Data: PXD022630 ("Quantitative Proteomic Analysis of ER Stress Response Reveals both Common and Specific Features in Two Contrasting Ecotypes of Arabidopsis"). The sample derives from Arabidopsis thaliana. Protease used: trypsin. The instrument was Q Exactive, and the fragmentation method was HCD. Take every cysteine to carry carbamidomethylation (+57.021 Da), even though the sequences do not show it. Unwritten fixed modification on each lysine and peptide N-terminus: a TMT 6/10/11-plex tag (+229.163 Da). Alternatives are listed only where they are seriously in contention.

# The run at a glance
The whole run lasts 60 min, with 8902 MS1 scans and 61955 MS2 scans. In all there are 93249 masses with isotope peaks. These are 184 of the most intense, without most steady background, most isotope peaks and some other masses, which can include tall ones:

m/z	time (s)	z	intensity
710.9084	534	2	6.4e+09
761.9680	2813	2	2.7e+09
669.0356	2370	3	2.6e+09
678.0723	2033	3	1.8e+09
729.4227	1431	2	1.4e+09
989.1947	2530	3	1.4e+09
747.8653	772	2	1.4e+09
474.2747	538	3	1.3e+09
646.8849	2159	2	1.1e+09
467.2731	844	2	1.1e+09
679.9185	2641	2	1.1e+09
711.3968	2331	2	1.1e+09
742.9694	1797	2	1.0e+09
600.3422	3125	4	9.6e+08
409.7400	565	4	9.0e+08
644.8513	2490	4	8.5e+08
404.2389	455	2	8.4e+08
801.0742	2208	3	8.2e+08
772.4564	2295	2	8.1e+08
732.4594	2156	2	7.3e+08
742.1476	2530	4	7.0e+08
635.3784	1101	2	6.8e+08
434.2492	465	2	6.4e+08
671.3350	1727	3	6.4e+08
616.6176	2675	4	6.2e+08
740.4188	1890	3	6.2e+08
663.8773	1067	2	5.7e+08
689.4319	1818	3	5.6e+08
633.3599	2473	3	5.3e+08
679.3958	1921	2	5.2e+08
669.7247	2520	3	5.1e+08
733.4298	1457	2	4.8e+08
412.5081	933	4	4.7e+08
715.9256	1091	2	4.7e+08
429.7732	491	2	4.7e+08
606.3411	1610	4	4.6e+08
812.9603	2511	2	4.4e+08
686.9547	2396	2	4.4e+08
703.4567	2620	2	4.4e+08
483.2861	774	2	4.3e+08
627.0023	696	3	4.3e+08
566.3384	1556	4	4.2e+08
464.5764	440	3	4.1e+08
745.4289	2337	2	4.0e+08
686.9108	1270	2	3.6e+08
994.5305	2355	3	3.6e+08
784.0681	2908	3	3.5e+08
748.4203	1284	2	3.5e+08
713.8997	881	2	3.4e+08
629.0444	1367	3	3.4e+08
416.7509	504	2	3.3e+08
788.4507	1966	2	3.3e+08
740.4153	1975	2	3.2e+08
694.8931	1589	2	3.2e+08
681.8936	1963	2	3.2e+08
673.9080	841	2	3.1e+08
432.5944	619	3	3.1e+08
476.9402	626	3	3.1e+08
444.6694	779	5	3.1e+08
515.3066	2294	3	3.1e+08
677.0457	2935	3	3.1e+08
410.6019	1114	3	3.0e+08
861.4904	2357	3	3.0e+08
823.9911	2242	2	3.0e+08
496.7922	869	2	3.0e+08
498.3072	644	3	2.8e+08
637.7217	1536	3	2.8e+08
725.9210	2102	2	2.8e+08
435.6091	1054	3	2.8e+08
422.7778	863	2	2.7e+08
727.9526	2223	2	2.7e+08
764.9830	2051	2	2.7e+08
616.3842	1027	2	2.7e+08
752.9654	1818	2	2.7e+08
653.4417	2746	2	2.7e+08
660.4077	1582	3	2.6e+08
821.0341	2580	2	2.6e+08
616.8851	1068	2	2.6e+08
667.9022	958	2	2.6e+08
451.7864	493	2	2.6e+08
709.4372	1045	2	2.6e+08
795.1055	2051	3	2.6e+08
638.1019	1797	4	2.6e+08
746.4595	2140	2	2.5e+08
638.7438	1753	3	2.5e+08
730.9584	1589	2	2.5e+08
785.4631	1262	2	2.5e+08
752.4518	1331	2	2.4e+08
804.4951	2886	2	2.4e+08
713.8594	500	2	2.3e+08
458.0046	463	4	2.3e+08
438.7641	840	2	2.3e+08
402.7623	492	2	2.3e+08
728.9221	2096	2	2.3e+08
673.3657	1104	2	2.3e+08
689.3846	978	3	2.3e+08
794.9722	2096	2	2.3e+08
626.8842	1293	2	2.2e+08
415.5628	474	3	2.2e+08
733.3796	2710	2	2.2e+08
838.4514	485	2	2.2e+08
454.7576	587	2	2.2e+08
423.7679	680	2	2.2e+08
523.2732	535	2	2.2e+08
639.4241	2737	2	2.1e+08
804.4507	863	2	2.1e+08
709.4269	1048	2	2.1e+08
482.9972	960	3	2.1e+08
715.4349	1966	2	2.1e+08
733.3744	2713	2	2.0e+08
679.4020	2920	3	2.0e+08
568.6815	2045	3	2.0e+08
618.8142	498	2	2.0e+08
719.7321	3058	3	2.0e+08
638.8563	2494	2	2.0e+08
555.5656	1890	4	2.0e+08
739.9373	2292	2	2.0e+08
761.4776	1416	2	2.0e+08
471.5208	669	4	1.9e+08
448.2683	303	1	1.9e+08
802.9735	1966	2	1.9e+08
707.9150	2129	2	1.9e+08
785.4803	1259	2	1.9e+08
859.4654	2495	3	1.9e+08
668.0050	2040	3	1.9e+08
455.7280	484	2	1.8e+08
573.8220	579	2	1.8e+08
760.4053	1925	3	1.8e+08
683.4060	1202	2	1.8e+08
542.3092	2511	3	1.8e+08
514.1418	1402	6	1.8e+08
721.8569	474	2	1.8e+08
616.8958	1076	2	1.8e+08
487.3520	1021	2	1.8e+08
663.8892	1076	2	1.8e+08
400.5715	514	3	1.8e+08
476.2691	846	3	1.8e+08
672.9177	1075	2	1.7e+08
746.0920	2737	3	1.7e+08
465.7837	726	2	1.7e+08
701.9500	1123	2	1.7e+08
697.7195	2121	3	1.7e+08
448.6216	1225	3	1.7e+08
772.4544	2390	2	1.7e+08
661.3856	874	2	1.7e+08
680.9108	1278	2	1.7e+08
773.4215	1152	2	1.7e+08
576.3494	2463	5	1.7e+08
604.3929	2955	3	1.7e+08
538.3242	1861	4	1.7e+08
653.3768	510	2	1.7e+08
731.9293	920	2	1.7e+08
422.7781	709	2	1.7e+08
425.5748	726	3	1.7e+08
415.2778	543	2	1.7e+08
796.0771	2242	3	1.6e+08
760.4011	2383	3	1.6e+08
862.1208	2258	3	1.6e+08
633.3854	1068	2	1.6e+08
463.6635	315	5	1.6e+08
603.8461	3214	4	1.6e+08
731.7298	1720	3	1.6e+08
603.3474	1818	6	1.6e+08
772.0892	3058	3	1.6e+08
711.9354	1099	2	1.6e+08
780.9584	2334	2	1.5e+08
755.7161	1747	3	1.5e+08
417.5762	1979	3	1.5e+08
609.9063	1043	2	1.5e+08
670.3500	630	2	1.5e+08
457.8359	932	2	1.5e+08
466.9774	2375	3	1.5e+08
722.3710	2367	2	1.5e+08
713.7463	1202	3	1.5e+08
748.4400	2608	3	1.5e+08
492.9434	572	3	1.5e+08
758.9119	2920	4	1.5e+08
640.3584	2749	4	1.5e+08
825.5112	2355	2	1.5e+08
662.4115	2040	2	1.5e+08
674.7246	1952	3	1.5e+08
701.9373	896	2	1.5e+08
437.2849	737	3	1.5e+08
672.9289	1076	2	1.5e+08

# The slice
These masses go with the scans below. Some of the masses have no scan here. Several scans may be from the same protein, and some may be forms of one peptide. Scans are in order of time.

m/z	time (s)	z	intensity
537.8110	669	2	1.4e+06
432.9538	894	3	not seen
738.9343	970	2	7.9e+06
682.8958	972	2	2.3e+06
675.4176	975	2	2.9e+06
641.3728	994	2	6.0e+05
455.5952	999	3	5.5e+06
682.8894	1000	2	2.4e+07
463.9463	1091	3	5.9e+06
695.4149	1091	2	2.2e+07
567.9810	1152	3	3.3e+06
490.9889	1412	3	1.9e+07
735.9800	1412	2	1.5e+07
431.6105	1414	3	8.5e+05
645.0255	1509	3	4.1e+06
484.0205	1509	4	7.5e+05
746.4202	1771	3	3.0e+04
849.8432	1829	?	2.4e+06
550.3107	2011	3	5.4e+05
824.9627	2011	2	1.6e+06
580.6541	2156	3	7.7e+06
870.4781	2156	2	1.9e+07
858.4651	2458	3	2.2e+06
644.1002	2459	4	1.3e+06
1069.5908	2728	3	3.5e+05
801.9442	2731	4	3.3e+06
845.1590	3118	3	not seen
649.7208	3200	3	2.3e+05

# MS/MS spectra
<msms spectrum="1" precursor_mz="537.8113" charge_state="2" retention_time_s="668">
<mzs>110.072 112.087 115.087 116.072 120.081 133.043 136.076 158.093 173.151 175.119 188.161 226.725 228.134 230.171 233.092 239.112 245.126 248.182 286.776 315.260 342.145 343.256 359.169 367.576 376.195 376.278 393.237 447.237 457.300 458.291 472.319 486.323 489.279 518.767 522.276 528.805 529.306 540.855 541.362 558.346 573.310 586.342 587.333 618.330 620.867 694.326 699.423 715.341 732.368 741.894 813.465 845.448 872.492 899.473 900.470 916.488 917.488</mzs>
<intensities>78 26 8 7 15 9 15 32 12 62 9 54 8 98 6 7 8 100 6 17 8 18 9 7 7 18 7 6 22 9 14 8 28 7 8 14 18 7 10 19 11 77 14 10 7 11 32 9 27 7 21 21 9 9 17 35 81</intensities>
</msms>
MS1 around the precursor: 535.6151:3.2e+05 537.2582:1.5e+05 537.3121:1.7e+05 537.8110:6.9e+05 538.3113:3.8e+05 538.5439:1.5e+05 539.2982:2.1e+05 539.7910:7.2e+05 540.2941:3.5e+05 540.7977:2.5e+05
Fragment ions: [(112.09, "immonium R-NH3"), (158.09, "y1-NH3"), (175.12, "y1"), (230.17, "tag ion"), (245.13, "y2-NH3"), (315.26, "a1"), (343.26, "b1"), (359.17, "y3-NH3"), (376.20, "y3"), (457.30, "b2"), (489.28, "y4"), (528.81, "p-H2O++"), (529.31, "p-NH3++"), (558.35, "a3"), (586.34, "b3"), (618.33, "y5"), (699.42, "b4"), (715.34, "y6-NH3"), (732.37, "y6"), (813.47, "b5")]
Sequences that fit:
1. LNELNSR (0.95)

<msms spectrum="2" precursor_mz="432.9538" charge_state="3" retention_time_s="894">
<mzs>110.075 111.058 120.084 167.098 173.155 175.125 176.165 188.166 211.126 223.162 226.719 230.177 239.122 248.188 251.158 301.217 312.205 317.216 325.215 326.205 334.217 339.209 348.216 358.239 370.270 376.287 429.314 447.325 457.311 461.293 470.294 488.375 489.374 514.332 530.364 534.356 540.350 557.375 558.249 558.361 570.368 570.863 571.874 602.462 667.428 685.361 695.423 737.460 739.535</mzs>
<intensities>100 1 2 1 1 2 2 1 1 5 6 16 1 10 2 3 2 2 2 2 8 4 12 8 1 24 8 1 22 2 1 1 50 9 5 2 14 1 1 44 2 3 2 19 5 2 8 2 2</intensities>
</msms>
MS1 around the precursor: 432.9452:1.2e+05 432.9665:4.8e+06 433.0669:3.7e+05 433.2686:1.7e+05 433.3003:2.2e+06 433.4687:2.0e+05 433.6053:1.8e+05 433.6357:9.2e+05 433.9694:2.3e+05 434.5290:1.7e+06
Fragment ions: [(110.08, "immonium H"), (211.13, "int(TH-CO)"), (223.16, "int(HI-CO)"), (230.18, "tag ion"), (239.12, "int(TH)"), (251.16, "int(HI)"), (301.22, "b1"), (339.21, "b5-H2O++"), (348.22, "b5++"), (358.24, "b2"), (370.27, "y4++"), (376.29, "y1"), (429.31, "a3"), (457.31, "b3"), (489.37, "y2"), (530.36, "a4"), (540.35, "b4-H2O"), (558.36, "b4"), (602.46, "y3"), (667.43, "a5"), (695.42, "b5")]
Sequences that fit:
1. AGVTHILK (0.99)

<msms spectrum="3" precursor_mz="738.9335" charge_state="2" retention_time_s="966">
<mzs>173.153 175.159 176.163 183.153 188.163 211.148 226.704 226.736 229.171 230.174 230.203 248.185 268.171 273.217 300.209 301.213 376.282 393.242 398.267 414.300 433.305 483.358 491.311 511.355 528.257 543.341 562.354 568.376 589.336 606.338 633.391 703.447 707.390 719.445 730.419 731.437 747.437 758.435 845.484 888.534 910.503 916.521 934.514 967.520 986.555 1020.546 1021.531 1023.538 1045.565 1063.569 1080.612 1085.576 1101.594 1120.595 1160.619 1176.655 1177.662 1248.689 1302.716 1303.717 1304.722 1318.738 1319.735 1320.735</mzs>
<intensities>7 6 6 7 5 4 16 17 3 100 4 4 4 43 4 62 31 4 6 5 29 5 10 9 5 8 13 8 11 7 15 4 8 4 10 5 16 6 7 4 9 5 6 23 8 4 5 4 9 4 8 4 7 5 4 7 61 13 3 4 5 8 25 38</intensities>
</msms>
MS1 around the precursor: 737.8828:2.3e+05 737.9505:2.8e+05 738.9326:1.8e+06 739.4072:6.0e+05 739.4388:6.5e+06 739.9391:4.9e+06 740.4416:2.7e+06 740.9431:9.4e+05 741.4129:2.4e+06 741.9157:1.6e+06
Fragment ions: [(230.17, "tag ion"), (273.22, "a1"), (301.21, "b1"), (376.28, "y1"), (414.30, "b2"), (491.31, "y2"), (543.34, "b3"), (606.34, "y3"), (730.42, "p-NH3++"), (758.44, "b5"), (916.52, "y6-H2O"), (934.51, "y6"), (986.56, "b7"), (1045.57, "y7-H2O"), (1063.57, "y7"), (1101.59, "b8"), (1176.66, "y8")]
Sequences that fit:
1. ALESQIDDK (0.99)
Likely also present: APLGYNAEGK (2+), giving b2 398.27, y2 433.31, b3 511.36, y3 562.35, b4 568.38, y4 633.39, b5 731.44, y5 747.44, b6 845.48, y6 910.50, y7 967.52, y8 1080.61, y9 1177.66

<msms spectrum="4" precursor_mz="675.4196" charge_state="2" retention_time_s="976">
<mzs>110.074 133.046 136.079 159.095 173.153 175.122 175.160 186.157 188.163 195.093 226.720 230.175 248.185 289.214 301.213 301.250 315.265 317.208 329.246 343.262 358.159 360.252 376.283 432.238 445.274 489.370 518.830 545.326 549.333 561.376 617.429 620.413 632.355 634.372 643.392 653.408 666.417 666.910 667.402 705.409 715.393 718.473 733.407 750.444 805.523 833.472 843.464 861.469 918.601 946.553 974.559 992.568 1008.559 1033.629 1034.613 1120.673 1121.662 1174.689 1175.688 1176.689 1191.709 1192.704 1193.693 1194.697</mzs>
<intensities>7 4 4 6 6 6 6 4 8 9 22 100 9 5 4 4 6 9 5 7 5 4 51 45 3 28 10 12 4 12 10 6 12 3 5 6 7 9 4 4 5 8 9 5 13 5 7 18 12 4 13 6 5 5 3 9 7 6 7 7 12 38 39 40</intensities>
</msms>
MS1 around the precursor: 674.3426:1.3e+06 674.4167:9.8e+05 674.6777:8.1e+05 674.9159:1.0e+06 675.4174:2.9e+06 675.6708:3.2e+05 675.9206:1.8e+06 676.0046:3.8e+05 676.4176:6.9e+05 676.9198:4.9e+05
Fragment ions: [(230.18, "tag ion"), (289.21, "a1"), (317.21, "b1"), (376.28, "y1"), (432.24, "b2"), (489.37, "y2"), (545.33, "b3"), (617.43, "y3"), (632.36, "b4"), (666.42, "p-H2O++"), (666.91, "p-NH3++"), (667.40, "p-NH3++ isotope"), (705.41, "a5"), (715.39, "b5-H2O"), (718.47, "y4"), (733.41, "b5"), (805.52, "y5"), (833.47, "a6"), (843.46, "b6-H2O"), (861.47, "b6"), (918.60, "y6"), (946.55, "a7"), (974.56, "b7"), (1033.63, "y7")]
Sequences that fit:
1. SDLSTQLK (0.99)

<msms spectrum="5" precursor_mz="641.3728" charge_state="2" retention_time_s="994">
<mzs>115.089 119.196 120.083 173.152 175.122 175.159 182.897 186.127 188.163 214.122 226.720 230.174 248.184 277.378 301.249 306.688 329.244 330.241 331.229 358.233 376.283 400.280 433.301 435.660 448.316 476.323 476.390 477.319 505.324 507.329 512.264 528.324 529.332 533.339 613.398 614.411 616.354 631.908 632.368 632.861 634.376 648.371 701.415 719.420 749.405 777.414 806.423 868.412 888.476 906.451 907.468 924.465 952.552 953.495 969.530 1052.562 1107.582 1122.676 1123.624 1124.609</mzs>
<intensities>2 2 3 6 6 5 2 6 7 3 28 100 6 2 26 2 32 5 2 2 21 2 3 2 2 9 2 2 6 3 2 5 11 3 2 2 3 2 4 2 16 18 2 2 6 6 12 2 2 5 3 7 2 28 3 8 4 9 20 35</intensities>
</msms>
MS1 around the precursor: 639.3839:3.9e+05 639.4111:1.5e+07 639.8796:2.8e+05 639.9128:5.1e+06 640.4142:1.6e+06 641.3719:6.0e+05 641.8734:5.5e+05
Fragment ions: [(120.08, "immonium F"), (230.17, "tag ion"), (301.25, "a1"), (329.24, "b1"), (376.28, "y1"), (448.32, "a2"), (476.32, "b2"), (477.32, "b2 isotope"), (505.32, "y2"), (533.34, "b3"), (616.35, "y3-H2O"), (632.37, "p-H2O++"), (632.86, "p-NH3++"), (634.38, "y3"), (648.37, "b4"), (749.41, "y4"), (777.41, "b5"), (806.42, "y5"), (906.45, "b6"), (907.47, "b6 isotope"), (953.50, "y6")]
Sequences that fit:
1. VFGDEEK (0.99)

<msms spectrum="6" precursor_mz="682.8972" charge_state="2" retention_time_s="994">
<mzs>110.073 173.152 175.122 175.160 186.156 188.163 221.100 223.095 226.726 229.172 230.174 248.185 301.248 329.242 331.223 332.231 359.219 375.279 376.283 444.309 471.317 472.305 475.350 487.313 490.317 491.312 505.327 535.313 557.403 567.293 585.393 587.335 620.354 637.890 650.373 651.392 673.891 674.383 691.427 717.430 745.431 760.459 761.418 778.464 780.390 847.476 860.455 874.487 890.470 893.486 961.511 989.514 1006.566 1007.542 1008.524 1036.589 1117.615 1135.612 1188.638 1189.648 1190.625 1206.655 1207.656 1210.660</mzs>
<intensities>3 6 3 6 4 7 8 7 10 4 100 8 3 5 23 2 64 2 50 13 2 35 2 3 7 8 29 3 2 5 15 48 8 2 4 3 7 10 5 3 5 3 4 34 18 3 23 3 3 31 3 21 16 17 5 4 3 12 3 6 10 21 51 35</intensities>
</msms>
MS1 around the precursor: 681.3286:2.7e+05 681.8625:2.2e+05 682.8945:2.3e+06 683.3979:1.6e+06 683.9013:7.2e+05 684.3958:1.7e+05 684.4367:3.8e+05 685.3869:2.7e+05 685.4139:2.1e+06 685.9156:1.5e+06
Fragment ions: [(230.17, "tag ion"), (331.22, "a1"), (332.23, "a1 isotope"), (359.22, "b1"), (376.28, "y1"), (444.31, "a2"), (472.31, "b2"), (487.31, "y2-H2O"), (505.33, "y2"), (557.40, "a3"), (585.39, "b3"), (620.35, "y3"), (673.89, "p-H2O++"), (674.38, "p-NH3++"), (717.43, "a4"), (745.43, "b4"), (780.39, "y4"), (860.46, "b5"), (893.49, "y5"), (1006.57, "y6")]
Sequences that fit:
1. EILCDEK (0.90)

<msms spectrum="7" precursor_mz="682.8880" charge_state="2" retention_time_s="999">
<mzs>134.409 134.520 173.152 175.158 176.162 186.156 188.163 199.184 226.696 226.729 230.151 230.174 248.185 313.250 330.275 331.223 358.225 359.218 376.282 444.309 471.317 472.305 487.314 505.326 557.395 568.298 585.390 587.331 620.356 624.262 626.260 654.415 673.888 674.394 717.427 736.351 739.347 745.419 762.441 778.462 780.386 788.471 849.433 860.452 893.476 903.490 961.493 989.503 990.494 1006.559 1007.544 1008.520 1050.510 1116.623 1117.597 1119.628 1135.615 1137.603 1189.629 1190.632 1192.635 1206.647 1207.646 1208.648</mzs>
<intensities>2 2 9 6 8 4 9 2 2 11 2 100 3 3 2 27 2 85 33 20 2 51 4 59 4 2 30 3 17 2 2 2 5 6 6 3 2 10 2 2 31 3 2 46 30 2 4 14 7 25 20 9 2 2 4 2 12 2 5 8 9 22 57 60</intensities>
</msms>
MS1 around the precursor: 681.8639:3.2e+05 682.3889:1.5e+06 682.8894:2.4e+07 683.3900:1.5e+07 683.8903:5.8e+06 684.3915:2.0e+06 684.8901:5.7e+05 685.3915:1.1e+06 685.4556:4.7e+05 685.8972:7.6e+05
Same precursor as scan 6 and at about the same time. Recurring here: that scan's b4, b5, y1, y2, y3, y4, y5 and y6.
Fragment ions: [(230.17, "tag ion"), (331.22, "a1"), (359.22, "b1"), (376.28, "y1"), (444.31, "a2"), (472.31, "b2"), (487.31, "y2-H2O"), (505.33, "y2"), (557.40, "a3"), (585.39, "b3"), (620.36, "y3"), (673.89, "p-H2O++"), (674.39, "p-H2O++ isotope"), (717.43, "a4"), (745.42, "b4"), (780.39, "y4"), (860.45, "b5"), (893.48, "y5"), (961.49, "a6"), (989.50, "b6"), (990.49, "b6 isotope"), (1006.56, "y6")]
Sequences that fit:
1. EILCDEK (0.95)

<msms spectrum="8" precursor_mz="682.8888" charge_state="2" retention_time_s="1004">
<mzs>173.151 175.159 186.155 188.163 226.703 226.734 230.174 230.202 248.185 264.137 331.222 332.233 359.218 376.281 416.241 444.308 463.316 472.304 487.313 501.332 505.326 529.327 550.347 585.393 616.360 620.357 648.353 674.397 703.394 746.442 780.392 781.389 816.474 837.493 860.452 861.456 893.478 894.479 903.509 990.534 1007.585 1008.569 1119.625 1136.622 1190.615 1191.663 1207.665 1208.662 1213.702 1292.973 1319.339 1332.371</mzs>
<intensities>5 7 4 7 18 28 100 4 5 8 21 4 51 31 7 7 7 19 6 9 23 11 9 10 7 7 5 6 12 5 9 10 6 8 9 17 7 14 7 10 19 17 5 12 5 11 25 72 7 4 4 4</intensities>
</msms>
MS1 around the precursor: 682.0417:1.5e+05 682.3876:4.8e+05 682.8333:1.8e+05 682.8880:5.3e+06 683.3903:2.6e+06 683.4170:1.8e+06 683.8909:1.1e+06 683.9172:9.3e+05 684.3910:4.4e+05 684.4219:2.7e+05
Same precursor as scan 7 and at about the same time. Shared peaks include scan 7's b2, b3, b5, y1, y2, y3, y4 and y5.
Fragment ions: [(230.17, "tag ion"), (331.22, "a1"), (359.22, "b1"), (376.28, "y1"), (444.31, "a2"), (472.30, "b2"), (487.31, "y2-H2O"), (505.33, "y2"), (585.39, "b3"), (620.36, "y3"), (780.39, "y4"), (860.45, "b5"), (893.48, "y5")]
Sequences that fit:
1. EILCDEK (0.90)

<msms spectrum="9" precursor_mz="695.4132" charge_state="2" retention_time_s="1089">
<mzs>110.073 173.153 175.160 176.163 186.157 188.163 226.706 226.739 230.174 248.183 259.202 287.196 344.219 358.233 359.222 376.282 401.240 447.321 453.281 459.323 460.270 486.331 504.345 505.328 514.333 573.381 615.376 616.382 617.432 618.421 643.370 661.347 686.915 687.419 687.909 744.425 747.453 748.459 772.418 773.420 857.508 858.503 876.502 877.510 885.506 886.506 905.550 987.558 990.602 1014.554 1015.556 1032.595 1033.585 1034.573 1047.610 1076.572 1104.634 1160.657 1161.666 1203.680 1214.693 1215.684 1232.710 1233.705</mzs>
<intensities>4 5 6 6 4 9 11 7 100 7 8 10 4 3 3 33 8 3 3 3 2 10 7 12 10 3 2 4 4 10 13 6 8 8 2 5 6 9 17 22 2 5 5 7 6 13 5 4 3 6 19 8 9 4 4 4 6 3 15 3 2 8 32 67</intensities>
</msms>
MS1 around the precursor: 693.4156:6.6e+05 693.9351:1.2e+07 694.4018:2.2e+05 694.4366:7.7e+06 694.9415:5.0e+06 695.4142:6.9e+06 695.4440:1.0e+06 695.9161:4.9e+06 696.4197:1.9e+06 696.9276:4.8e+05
Fragment ions: [(230.17, "tag ion"), (259.20, "a1"), (287.20, "b1"), (344.22, "b2"), (376.28, "y1"), (401.24, "b3"), (486.33, "a4"), (505.33, "y2"), (514.33, "b4"), (615.38, "a5"), (618.42, "y3"), (643.37, "b5"), (686.92, "p-NH3++"), (687.42, "p-NH3++ isotope"), (687.91, "p-NH3++ 2nd isotope"), (744.43, "a6"), (747.45, "y4"), (772.42, "b6"), (857.51, "a7"), (858.50, "y5-H2O"), (876.50, "y5"), (885.51, "b7"), (1014.55, "b8")]
Sequences that fit:
1. GGGIEELEK (0.99)

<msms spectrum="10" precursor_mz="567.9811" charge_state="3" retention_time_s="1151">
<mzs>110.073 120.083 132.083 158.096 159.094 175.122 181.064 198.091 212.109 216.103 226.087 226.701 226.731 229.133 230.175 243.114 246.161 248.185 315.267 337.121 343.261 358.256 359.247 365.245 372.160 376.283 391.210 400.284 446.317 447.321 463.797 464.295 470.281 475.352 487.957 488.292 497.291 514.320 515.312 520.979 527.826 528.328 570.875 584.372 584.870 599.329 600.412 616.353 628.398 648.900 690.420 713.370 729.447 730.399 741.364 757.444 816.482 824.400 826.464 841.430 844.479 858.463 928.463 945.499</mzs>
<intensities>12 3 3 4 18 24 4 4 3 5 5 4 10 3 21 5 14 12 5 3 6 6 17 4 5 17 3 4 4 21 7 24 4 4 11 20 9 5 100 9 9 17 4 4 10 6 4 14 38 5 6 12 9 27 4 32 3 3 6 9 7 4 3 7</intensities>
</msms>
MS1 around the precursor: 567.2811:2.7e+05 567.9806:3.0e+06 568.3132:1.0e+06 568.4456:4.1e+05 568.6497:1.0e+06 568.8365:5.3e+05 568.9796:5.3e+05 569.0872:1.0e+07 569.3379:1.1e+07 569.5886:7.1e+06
Fragment ions: [(158.10, "y1-NH3"), (175.12, "y1"), (198.09, "int(SQ-H2O)"), (216.10, "int(SQ)"), (229.13, "y2-NH3"), (230.18, "tag ion"), (243.11, "int(QN)"), (246.16, "y2"), (315.27, "a1"), (343.26, "b1"), (359.25, "y3"), (372.16, "int(NQE)"), (400.28, "b2"), (470.28, "y4-H2O"), (488.29, "y4"), (515.31, "b3"), (599.33, "y5-NH3"), (600.41, "a4"), (616.35, "y5"), (628.40, "b4"), (713.37, "y6-NH3"), (729.45, "a5"), (730.40, "y6"), (757.44, "b5"), (816.48, "a6"), (826.46, "b6-H2O"), (841.43, "y7-NH3"), (844.48, "b6"), (858.46, "y7"), (928.46, "y8-NH3"), (945.50, "y8")]
Sequences that fit:
1. IGDLESQNQELAR (0.99)

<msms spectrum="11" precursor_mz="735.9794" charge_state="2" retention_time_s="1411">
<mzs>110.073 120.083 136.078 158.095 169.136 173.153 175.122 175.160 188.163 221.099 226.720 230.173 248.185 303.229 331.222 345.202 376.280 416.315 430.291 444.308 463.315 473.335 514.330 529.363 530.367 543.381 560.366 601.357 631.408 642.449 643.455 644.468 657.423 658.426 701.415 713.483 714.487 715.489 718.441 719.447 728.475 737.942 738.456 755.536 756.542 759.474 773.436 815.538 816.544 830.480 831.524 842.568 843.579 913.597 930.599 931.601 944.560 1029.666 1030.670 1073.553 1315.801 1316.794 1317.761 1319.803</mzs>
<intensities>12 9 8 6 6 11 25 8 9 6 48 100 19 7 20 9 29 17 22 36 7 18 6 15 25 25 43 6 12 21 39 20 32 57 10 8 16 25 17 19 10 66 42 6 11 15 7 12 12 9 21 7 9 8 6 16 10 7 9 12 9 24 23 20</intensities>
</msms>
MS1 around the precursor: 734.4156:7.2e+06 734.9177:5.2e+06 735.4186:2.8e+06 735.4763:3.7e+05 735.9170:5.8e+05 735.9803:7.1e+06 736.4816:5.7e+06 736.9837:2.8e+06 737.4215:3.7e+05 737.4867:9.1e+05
Fragment ions: [(230.17, "tag ion"), (303.23, "a1"), (331.22, "b1"), (376.28, "y1"), (430.29, "b2"), (463.32, "y2"), (529.36, "b3"), (560.37, "y3"), (642.45, "b4"), (657.42, "y4"), (713.48, "b5")]
Sequences that fit:
1. TVVLATPPSK (0.99)

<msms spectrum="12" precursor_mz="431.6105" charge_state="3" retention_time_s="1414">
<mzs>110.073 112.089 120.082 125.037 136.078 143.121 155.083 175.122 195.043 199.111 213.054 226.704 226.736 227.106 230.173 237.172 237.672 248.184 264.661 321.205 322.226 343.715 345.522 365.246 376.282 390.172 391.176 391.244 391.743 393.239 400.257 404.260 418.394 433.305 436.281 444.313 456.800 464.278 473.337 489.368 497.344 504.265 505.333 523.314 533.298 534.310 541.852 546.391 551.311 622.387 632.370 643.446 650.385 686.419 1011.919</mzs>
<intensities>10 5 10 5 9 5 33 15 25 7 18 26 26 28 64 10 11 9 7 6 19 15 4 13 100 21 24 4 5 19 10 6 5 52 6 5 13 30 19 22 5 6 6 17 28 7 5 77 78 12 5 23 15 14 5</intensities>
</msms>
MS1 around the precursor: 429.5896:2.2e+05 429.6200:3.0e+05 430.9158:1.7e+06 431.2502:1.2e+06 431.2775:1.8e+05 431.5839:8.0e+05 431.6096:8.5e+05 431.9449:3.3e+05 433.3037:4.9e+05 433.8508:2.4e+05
Fragment ions: [(136.08, "immonium Y"), (155.08, "int(PG)"), (230.17, "tag ion"), (322.23, "y4++"), (365.25, "a1"), (376.28, "y1"), (393.24, "b1"), (436.28, "a2"), (464.28, "b2"), (489.37, "y2"), (523.31, "a3"), (533.30, "b3-H2O"), (534.31, "b3-H2O isotope"), (546.39, "y3"), (551.31, "b3"), (622.39, "a4"), (632.37, "b4-H2O"), (643.45, "y4"), (650.39, "b4")]
Sequences that fit:
1. YASVPGLK (0.99)

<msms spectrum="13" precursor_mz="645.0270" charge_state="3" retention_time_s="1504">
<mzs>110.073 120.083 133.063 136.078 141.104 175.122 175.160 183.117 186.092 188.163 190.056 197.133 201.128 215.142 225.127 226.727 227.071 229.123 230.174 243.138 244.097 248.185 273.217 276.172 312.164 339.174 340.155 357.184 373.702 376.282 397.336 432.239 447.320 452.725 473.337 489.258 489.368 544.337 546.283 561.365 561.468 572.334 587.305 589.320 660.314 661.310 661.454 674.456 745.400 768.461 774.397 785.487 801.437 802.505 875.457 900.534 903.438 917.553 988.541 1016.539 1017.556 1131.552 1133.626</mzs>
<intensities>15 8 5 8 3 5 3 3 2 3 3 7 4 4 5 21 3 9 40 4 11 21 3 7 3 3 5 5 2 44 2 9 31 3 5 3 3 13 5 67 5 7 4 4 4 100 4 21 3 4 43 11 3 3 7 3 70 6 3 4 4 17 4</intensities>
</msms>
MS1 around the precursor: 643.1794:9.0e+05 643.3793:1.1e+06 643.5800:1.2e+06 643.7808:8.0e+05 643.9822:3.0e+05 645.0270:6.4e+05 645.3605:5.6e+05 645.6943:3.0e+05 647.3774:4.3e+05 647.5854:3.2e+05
Fragment ions: [(186.09, "int(NA)"), (201.13, "int(DI-CO)"), (215.14, "int(IE-CO)"), (225.13, "int(IE-H2O)"), (229.12, "int(DI)"), (230.17, "tag ion"), (243.14, "int(IE)"), (244.10, "int(DQ)"), (357.18, "int(LDQ)"), (376.28, "y1"), (432.24, "b2"), (447.32, "y2"), (489.26, "b3"), (544.34, "y3-NH3"), (546.28, "b4"), (561.37, "y3"), (661.31, "b5"), (674.46, "y4"), (774.40, "b6"), (785.49, "y5-NH3"), (802.51, "y5"), (875.46, "a7"), (903.44, "b7"), (917.55, "y6"), (988.54, "a8"), (1016.54, "b8"), (1017.56, "b8 isotope"), (1131.55, "b9")]
Sequences that fit:
1. SDGGDIELDQLNAK (0.99)

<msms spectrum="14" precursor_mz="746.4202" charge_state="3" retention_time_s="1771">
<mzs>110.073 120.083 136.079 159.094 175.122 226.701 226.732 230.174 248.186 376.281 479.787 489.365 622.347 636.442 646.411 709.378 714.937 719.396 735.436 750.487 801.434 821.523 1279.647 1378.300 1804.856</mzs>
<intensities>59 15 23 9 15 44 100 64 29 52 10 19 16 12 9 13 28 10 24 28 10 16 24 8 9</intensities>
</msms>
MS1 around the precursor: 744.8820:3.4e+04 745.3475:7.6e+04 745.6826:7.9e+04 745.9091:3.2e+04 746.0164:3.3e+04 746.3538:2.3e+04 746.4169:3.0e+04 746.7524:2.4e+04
Fragment ions: [(110.07, "immonium H"), (120.08, "immonium F"), (136.08, "immonium Y"), (230.17, "tag ion"), (376.28, "y1"), (479.79, "y6++"), (489.37, "y2"), (622.35, "b3"), (636.44, "y3"), (735.44, "b4"), (750.49, "y4"), (821.52, "y5"), (1279.65, "b9")]
Sequences that fit:
1. TYQLLNSDDHANFLK (0.99)

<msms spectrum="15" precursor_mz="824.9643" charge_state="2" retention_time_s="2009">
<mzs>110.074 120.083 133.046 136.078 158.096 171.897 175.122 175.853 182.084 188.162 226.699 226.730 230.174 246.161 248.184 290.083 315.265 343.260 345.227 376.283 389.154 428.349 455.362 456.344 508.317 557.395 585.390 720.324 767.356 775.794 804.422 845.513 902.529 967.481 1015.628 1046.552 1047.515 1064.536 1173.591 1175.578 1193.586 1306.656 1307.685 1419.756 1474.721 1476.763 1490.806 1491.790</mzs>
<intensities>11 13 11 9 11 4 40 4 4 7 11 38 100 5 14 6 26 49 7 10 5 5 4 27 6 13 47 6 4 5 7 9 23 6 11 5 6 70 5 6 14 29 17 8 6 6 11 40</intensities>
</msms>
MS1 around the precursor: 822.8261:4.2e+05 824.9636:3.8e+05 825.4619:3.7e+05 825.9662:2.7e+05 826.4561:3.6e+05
Fragment ions: [(133.05, "immonium C(cam)"), (136.08, "immonium Y"), (158.10, "y1-NH3"), (175.12, "y1"), (230.17, "tag ion"), (246.16, "y2"), (290.08, "int(CE)"), (315.27, "a1"), (343.26, "b1"), (345.23, "y3"), (389.15, "int(CEV)"), (428.35, "a2"), (456.34, "b2"), (557.40, "a3"), (585.39, "b3"), (720.32, "int(PYGICE)"), (804.42, "y7"), (845.51, "b5"), (902.53, "b6"), (967.48, "y8"), (1015.63, "b7"), (1047.52, "y9-NH3"), (1064.54, "y9"), (1175.58, "y10-H2O"), (1193.59, "y10"), (1306.66, "y11")]
Sequences that fit:
1. LLEPYGICEVAR (0.99)

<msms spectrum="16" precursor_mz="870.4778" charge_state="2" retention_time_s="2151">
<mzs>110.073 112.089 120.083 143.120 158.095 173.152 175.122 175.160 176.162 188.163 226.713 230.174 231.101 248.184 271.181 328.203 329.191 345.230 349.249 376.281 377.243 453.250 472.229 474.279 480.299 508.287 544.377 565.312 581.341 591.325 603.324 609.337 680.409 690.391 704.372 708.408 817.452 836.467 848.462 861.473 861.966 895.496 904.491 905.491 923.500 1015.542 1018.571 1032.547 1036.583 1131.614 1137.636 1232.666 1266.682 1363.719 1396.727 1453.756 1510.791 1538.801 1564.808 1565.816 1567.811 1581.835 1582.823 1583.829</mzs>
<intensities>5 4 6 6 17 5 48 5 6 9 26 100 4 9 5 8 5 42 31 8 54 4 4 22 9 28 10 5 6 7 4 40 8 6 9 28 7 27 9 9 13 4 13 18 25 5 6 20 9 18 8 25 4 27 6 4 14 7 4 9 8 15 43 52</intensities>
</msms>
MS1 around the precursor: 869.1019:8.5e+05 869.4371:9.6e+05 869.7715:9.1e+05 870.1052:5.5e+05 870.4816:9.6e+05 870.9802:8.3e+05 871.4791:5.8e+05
Fragment ions: [(112.09, "immonium R-NH3"), (120.08, "immonium F"), (158.10, "y1-NH3"), (175.12, "y1"), (230.17, "tag ion"), (231.10, "int(TE)"), (271.18, "y2-NH3"), (328.20, "y3-NH3"), (329.19, "int(TVQ)"), (345.23, "y3"), (349.25, "a1"), (377.24, "b1"), (474.28, "y4"), (480.30, "a2"), (508.29, "b2"), (581.34, "a3"), (591.33, "b3-H2O"), (603.32, "y5"), (609.34, "b3"), (680.41, "a4"), (690.39, "b4-H2O"), (704.37, "y6"), (708.41, "b4"), (817.45, "y7"), (836.47, "b5"), (861.47, "p-H2O++"), (861.97, "p-NH3++"), (895.50, "a6"), (904.49, "y8"), (905.49, "b6-H2O"), (923.50, "b6"), (1018.57, "b7-H2O"), (1032.55, "y9"), (1036.58, "b7"), (1131.61, "y10"), (1137.64, "b8"), (1232.67, "y11"), (1266.68, "b9"), (1363.72, "y12"), (1565.82, "b12")]
Sequences that fit:
1. FMTVQSLTEEGLR (0.99)

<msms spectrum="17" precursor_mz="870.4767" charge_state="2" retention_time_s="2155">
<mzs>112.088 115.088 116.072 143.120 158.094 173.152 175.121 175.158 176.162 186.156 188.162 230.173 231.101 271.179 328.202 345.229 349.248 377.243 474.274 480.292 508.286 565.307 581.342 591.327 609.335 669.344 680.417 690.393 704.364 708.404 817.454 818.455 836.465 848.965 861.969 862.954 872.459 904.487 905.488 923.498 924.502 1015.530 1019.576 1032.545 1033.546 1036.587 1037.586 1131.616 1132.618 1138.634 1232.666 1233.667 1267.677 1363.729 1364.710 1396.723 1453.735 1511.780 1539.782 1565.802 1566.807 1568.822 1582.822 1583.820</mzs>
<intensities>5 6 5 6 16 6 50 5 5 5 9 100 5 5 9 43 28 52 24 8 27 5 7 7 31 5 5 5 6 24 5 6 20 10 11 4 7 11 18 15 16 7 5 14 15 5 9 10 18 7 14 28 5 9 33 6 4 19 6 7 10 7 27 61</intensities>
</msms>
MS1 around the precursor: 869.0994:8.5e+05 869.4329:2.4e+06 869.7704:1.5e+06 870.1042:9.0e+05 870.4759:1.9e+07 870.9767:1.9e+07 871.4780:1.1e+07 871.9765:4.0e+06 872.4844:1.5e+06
The same precursor as scan 16 and at about the same time. Shared peaks include scan 16's y3, y4, y6, y7, y8, y9, y10 and y11.
Fragment ions: [(112.09, "immonium R-NH3"), (158.09, "y1-NH3"), (175.12, "y1"), (230.17, "tag ion"), (231.10, "int(TE)"), (271.18, "y2-NH3"), (328.20, "y3-NH3"), (345.23, "y3"), (349.25, "a1"), (377.24, "b1"), (474.27, "y4"), (480.29, "a2"), (508.29, "b2"), (581.34, "a3"), (591.33, "b3-H2O"), (609.34, "b3"), (680.42, "a4"), (690.39, "b4-H2O"), (704.36, "y6"), (708.40, "b4"), (817.45, "y7"), (818.46, "b5-H2O"), (836.47, "b5"), (861.97, "p-NH3++"), (904.49, "y8"), (905.49, "b6-H2O"), (923.50, "b6"), (924.50, "b6 isotope"), (1032.55, "y9"), (1033.55, "y9 isotope"), (1036.59, "b7"), (1131.62, "y10"), (1232.67, "y11")]
Sequences that fit:
1. FMTVQSLTEEGLR (0.99)

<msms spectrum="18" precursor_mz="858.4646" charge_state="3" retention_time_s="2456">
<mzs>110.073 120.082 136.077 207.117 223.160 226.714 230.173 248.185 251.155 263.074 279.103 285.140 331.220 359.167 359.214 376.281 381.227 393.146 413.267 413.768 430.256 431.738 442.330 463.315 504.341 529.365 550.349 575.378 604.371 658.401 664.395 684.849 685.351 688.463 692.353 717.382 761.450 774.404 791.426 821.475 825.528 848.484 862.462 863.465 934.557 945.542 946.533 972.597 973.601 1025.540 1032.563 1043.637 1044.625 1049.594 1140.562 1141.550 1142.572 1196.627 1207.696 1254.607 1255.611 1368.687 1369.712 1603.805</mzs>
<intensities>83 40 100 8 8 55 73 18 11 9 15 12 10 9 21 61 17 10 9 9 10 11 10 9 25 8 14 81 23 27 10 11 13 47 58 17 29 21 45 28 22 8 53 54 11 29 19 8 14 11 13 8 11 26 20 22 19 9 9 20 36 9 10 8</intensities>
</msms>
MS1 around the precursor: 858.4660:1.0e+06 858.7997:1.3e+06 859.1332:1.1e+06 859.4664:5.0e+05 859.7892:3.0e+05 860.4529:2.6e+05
Fragment ions: [(110.07, "immonium H"), (120.08, "immonium F"), (136.08, "immonium Y"), (223.16, "int(HL-CO)"), (230.17, "tag ion"), (251.16, "int(HL)"), (279.10, "int(YD)"), (285.14, "int(FH)"), (331.22, "a1"), (359.21, "b1"), (376.28, "y1"), (393.15, "int(YDN)"), (413.27, "y5++"), (413.77, "y5++ isotope"), (430.26, "b2"), (504.34, "y2"), (575.38, "y3"), (688.46, "y4"), (692.35, "b4"), (791.43, "b5"), (825.53, "y5"), (862.46, "b6"), (863.47, "b6 isotope"), (972.60, "y6"), (1025.54, "b7"), (1043.64, "y7"), (1140.56, "b8"), (1141.55, "b8 isotope"), (1142.57, "b8 2nd isotope"), (1254.61, "b9")]
Sequences that fit:
1. EAFDVAYDNIYAFHLAQK (0.99)

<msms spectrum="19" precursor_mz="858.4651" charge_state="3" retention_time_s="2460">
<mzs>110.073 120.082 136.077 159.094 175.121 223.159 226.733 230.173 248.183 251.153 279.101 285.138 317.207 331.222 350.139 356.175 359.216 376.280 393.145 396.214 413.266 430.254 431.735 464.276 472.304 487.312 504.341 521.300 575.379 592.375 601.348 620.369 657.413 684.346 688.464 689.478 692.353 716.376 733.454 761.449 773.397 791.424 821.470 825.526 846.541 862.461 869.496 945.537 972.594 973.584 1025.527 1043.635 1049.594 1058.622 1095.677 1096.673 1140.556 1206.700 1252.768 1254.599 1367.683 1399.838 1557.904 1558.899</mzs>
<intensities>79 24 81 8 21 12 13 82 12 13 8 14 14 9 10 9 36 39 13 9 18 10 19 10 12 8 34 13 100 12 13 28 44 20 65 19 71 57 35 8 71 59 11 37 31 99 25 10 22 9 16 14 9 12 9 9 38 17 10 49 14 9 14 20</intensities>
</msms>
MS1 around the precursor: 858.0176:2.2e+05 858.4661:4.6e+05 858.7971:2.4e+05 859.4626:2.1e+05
Same precursor as scan 18 and at about the same time. Shared peaks include that scan's y1, y2, y3, y4, y5, y5++, y6 and y7.
Fragment ions: [(110.07, "immonium H"), (120.08, "immonium F"), (136.08, "immonium Y"), (223.16, "int(HL-CO)"), (230.17, "tag ion"), (251.15, "int(HL)"), (279.10, "int(YD)"), (285.14, "int(FH)"), (331.22, "a1"), (350.14, "int(AYD)"), (356.18, "int(AFH)"), (359.22, "b1"), (376.28, "y1"), (393.15, "int(YDN)"), (413.27, "y5++"), (430.25, "b2"), (487.31, "y2-NH3"), (504.34, "y2"), (575.38, "y3"), (688.46, "y4"), (689.48, "y4 isotope"), (692.35, "b4"), (791.42, "b5"), (825.53, "y5"), (862.46, "b6"), (972.59, "y6"), (973.58, "y6 isotope"), (1025.53, "b7"), (1043.64, "y7"), (1140.56, "b8"), (1206.70, "y8"), (1254.60, "b9"), (1367.68, "b10")]
Sequences that fit:
1. EAFDVAYDNIYAFHLAQK (0.99)

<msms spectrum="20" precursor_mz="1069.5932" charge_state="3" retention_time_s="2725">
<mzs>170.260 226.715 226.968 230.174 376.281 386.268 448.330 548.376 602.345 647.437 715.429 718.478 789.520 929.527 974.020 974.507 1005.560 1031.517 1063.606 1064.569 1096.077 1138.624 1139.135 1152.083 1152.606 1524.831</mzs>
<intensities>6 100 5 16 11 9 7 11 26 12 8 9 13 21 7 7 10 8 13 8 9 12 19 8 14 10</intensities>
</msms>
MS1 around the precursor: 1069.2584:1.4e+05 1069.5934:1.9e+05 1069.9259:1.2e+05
Fragment ions: [(230.17, "tag ion"), (376.28, "y1"), (386.27, "b2"), (548.38, "y3"), (602.35, "b4"), (647.44, "y4"), (715.43, "b5"), (718.48, "y5"), (789.52, "y6"), (929.53, "b7"), (1138.62, "y19++"), (1139.14, "y19++ isotope"), (1152.08, "b19++"), (1524.83, "b13-NH3")]
Sequences that fit:
1. GVTDIVDGNRPTSEEFLENLAAVTAK via the M+2 peak (0.75)
2. GVTDIVDGN(+0.98)RPTSEEFLENLAAVTAK via the M+1 peak (0.05)
3. GVTDIVDGNRPTSEEFLEN(+0.98)LAAVTAK via the M+1 peak (0.05)

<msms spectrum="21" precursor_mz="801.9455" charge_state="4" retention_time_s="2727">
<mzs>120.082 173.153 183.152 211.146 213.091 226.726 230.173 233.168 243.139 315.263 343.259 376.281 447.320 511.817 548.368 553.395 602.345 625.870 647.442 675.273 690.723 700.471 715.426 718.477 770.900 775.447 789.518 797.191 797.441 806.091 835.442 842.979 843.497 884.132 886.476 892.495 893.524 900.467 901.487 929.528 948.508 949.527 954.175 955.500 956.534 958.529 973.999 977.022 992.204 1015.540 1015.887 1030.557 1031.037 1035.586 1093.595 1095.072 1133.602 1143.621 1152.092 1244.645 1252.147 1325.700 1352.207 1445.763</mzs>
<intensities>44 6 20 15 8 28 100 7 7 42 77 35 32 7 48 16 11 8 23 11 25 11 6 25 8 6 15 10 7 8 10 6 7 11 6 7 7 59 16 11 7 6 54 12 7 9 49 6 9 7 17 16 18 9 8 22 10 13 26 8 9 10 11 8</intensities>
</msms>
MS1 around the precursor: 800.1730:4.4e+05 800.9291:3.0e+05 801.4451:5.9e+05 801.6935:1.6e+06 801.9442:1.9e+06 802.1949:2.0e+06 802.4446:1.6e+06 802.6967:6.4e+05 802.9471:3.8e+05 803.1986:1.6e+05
Fragment ions: [(120.08, "immonium F"), (230.17, "tag ion"), (376.28, "y1"), (447.32, "y2"), (548.37, "y3"), (602.35, "b4"), (647.44, "y4"), (700.47, "y5-H2O"), (715.43, "b5"), (718.48, "y5"), (789.52, "y6"), (797.44, "p-H2O++++"), (900.47, "b15++"), (929.53, "b7"), (974.00, "b16++"), (1030.56, "b17++"), (1095.07, "b18++"), (1152.09, "b19++")]
Sequences that fit:
1. GVTDIVDGNRPTSEEFLENLAAVTAK (0.99)

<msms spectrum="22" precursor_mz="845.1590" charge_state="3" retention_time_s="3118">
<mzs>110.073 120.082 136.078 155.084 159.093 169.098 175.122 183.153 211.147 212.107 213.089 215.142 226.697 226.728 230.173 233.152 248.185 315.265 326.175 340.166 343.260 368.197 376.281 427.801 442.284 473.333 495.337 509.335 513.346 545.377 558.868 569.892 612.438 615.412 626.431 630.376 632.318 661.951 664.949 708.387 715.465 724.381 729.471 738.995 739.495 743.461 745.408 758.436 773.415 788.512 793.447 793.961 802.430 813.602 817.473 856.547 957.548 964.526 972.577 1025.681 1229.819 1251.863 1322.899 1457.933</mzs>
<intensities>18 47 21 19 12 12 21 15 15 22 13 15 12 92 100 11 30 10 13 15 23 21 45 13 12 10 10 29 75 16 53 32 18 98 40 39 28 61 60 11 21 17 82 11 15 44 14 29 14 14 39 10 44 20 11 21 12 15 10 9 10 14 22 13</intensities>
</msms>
Fragment ions: [(120.08, "immonium F"), (136.08, "immonium Y"), (215.14, "y2-H2O"), (230.17, "tag ion"), (233.15, "y2"), (326.18, "int(VEP)"), (340.17, "int(PNQ)"), (427.80, "b4++"), (509.34, "b5++"), (558.87, "b6++"), (615.41, "b7++"), (664.95, "b8++"), (729.47, "b9++"), (972.58, "b13++"), (1229.82, "b7"), (1457.93, "b9")]
Sequences that fit:
1. GKPLYVLVEPNQFDELTL (0.90)

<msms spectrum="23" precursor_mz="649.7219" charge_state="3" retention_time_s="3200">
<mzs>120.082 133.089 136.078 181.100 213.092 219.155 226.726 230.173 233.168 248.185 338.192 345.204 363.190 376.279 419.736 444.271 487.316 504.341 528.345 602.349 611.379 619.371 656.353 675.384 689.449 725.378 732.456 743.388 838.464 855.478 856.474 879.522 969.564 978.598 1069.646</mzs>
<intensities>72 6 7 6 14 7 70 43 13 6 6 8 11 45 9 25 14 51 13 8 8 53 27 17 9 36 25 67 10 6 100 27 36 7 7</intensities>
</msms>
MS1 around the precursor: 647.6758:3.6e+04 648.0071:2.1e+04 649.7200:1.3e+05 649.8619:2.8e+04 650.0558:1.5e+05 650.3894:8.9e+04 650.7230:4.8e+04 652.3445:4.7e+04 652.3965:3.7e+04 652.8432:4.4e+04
Fragment ions: [(120.08, "immonium F"), (213.09, "int(PD)"), (230.17, "tag ion"), (345.20, "b1"), (376.28, "y1"), (444.27, "b2"), (487.32, "y2-NH3"), (504.34, "y2"), (602.35, "y3-NH3"), (619.37, "y3"), (656.35, "b4"), (725.38, "b5-H2O"), (732.46, "y4"), (743.39, "b5"), (838.46, "b6-H2O"), (856.47, "b6"), (879.52, "y5"), (969.56, "b7"), (978.60, "y6")]
Sequences that fit:
1. DVPDSLLVFLDQK (0.99)

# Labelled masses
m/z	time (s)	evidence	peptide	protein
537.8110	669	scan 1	LNELNSR	Uncharacterized protein (A0A5S9X107)
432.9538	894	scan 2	AGVTHILK	HISN8
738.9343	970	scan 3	ALESQIDDK	Uncharacterized protein (A0A5S9X107)
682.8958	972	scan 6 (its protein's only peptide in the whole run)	EILCDEK	DM2 domain-containing protein (A0A5S9WY68) (rests on one peptide)
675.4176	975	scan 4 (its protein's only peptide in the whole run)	SDLSTQLK	RPL35C (rests on one peptide)
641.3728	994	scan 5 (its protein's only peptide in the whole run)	VFGDEEK	PATL6 (rests on one peptide)
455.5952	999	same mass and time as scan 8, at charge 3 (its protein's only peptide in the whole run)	EILCDEK	DM2 domain-containing protein (A0A5S9WY68) (rests on one peptide)
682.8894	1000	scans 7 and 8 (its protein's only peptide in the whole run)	EILCDEK	DM2 domain-containing protein (A0A5S9WY68) (rests on one peptide)
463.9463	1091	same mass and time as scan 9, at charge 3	GGGIEELEK	PMD2
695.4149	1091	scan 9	GGGIEELEK	PMD2
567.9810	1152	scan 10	IGDLESQNQELAR	PMD2
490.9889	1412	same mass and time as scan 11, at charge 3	TVVLATPPSK	HISN8
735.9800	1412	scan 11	TVVLATPPSK	HISN8
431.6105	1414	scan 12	YASVPGLK	PDH2
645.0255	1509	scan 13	SDGGDIELDQLNAK	Uncharacterized protein (A0A5S9X107)
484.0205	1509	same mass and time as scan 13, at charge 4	SDGGDIELDQLNAK	Uncharacterized protein (A0A5S9X107)
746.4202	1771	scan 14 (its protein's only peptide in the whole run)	TYQLLNSDDHANFLK	F24I3.80 (rests on one peptide)
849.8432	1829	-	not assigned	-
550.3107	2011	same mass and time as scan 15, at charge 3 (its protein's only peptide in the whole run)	LLEPYGICEVAR	AHASS1 (rests on one peptide)
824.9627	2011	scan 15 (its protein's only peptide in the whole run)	LLEPYGICEVAR	AHASS1 (rests on one peptide)
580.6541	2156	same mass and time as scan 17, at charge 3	FMTVQSLTEEGLR	HISN8
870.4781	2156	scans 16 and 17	FMTVQSLTEEGLR	HISN8
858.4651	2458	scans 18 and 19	EAFDVAYDNIYAFHLAQK	HISN8
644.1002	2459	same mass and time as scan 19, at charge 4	EAFDVAYDNIYAFHLAQK	HISN8
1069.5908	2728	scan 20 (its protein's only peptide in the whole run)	GVTDIVDGNRPTSEEFLENLAAVTAK via the M+2 peak (uncertain)	MTN2 (rests on one peptide)
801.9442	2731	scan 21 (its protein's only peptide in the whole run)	GVTDIVDGNRPTSEEFLENLAAVTAK	MTN2 (rests on one peptide)
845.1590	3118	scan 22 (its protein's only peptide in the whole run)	GKPLYVLVEPNQFDELTL	APT2 (rests on one peptide)
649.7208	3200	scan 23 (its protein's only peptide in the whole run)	DVPDSLLVFLDQK	REF/SRPP-like protein At1g67360 (A0A178W5Q9) (rests on one peptide)

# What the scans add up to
- Scans 1, 3 and 13: 3 peptides of Uncharacterized protein (C24_LOCUS8676, A0A5S9X107). These scans cover residues 39-52, 55-63 and 152-158 of its 458 residues.
- Scans 2, 11, 16, 17, 18 and 19: 4 peptides of Histidinol dehydrogenase, chloroplastic (HISN8, Q9C5U8). These scans cover residues 111-128, 181-190, 205-212 and 419-431 of its 466 residues.
- Scans 9 and 10: 2 peptides of Peroxisomal and mitochondrial division factor 2 (PMD2, Q9SHJ6). These scans cover residues 38-50 and 143-151 of its 323 residues.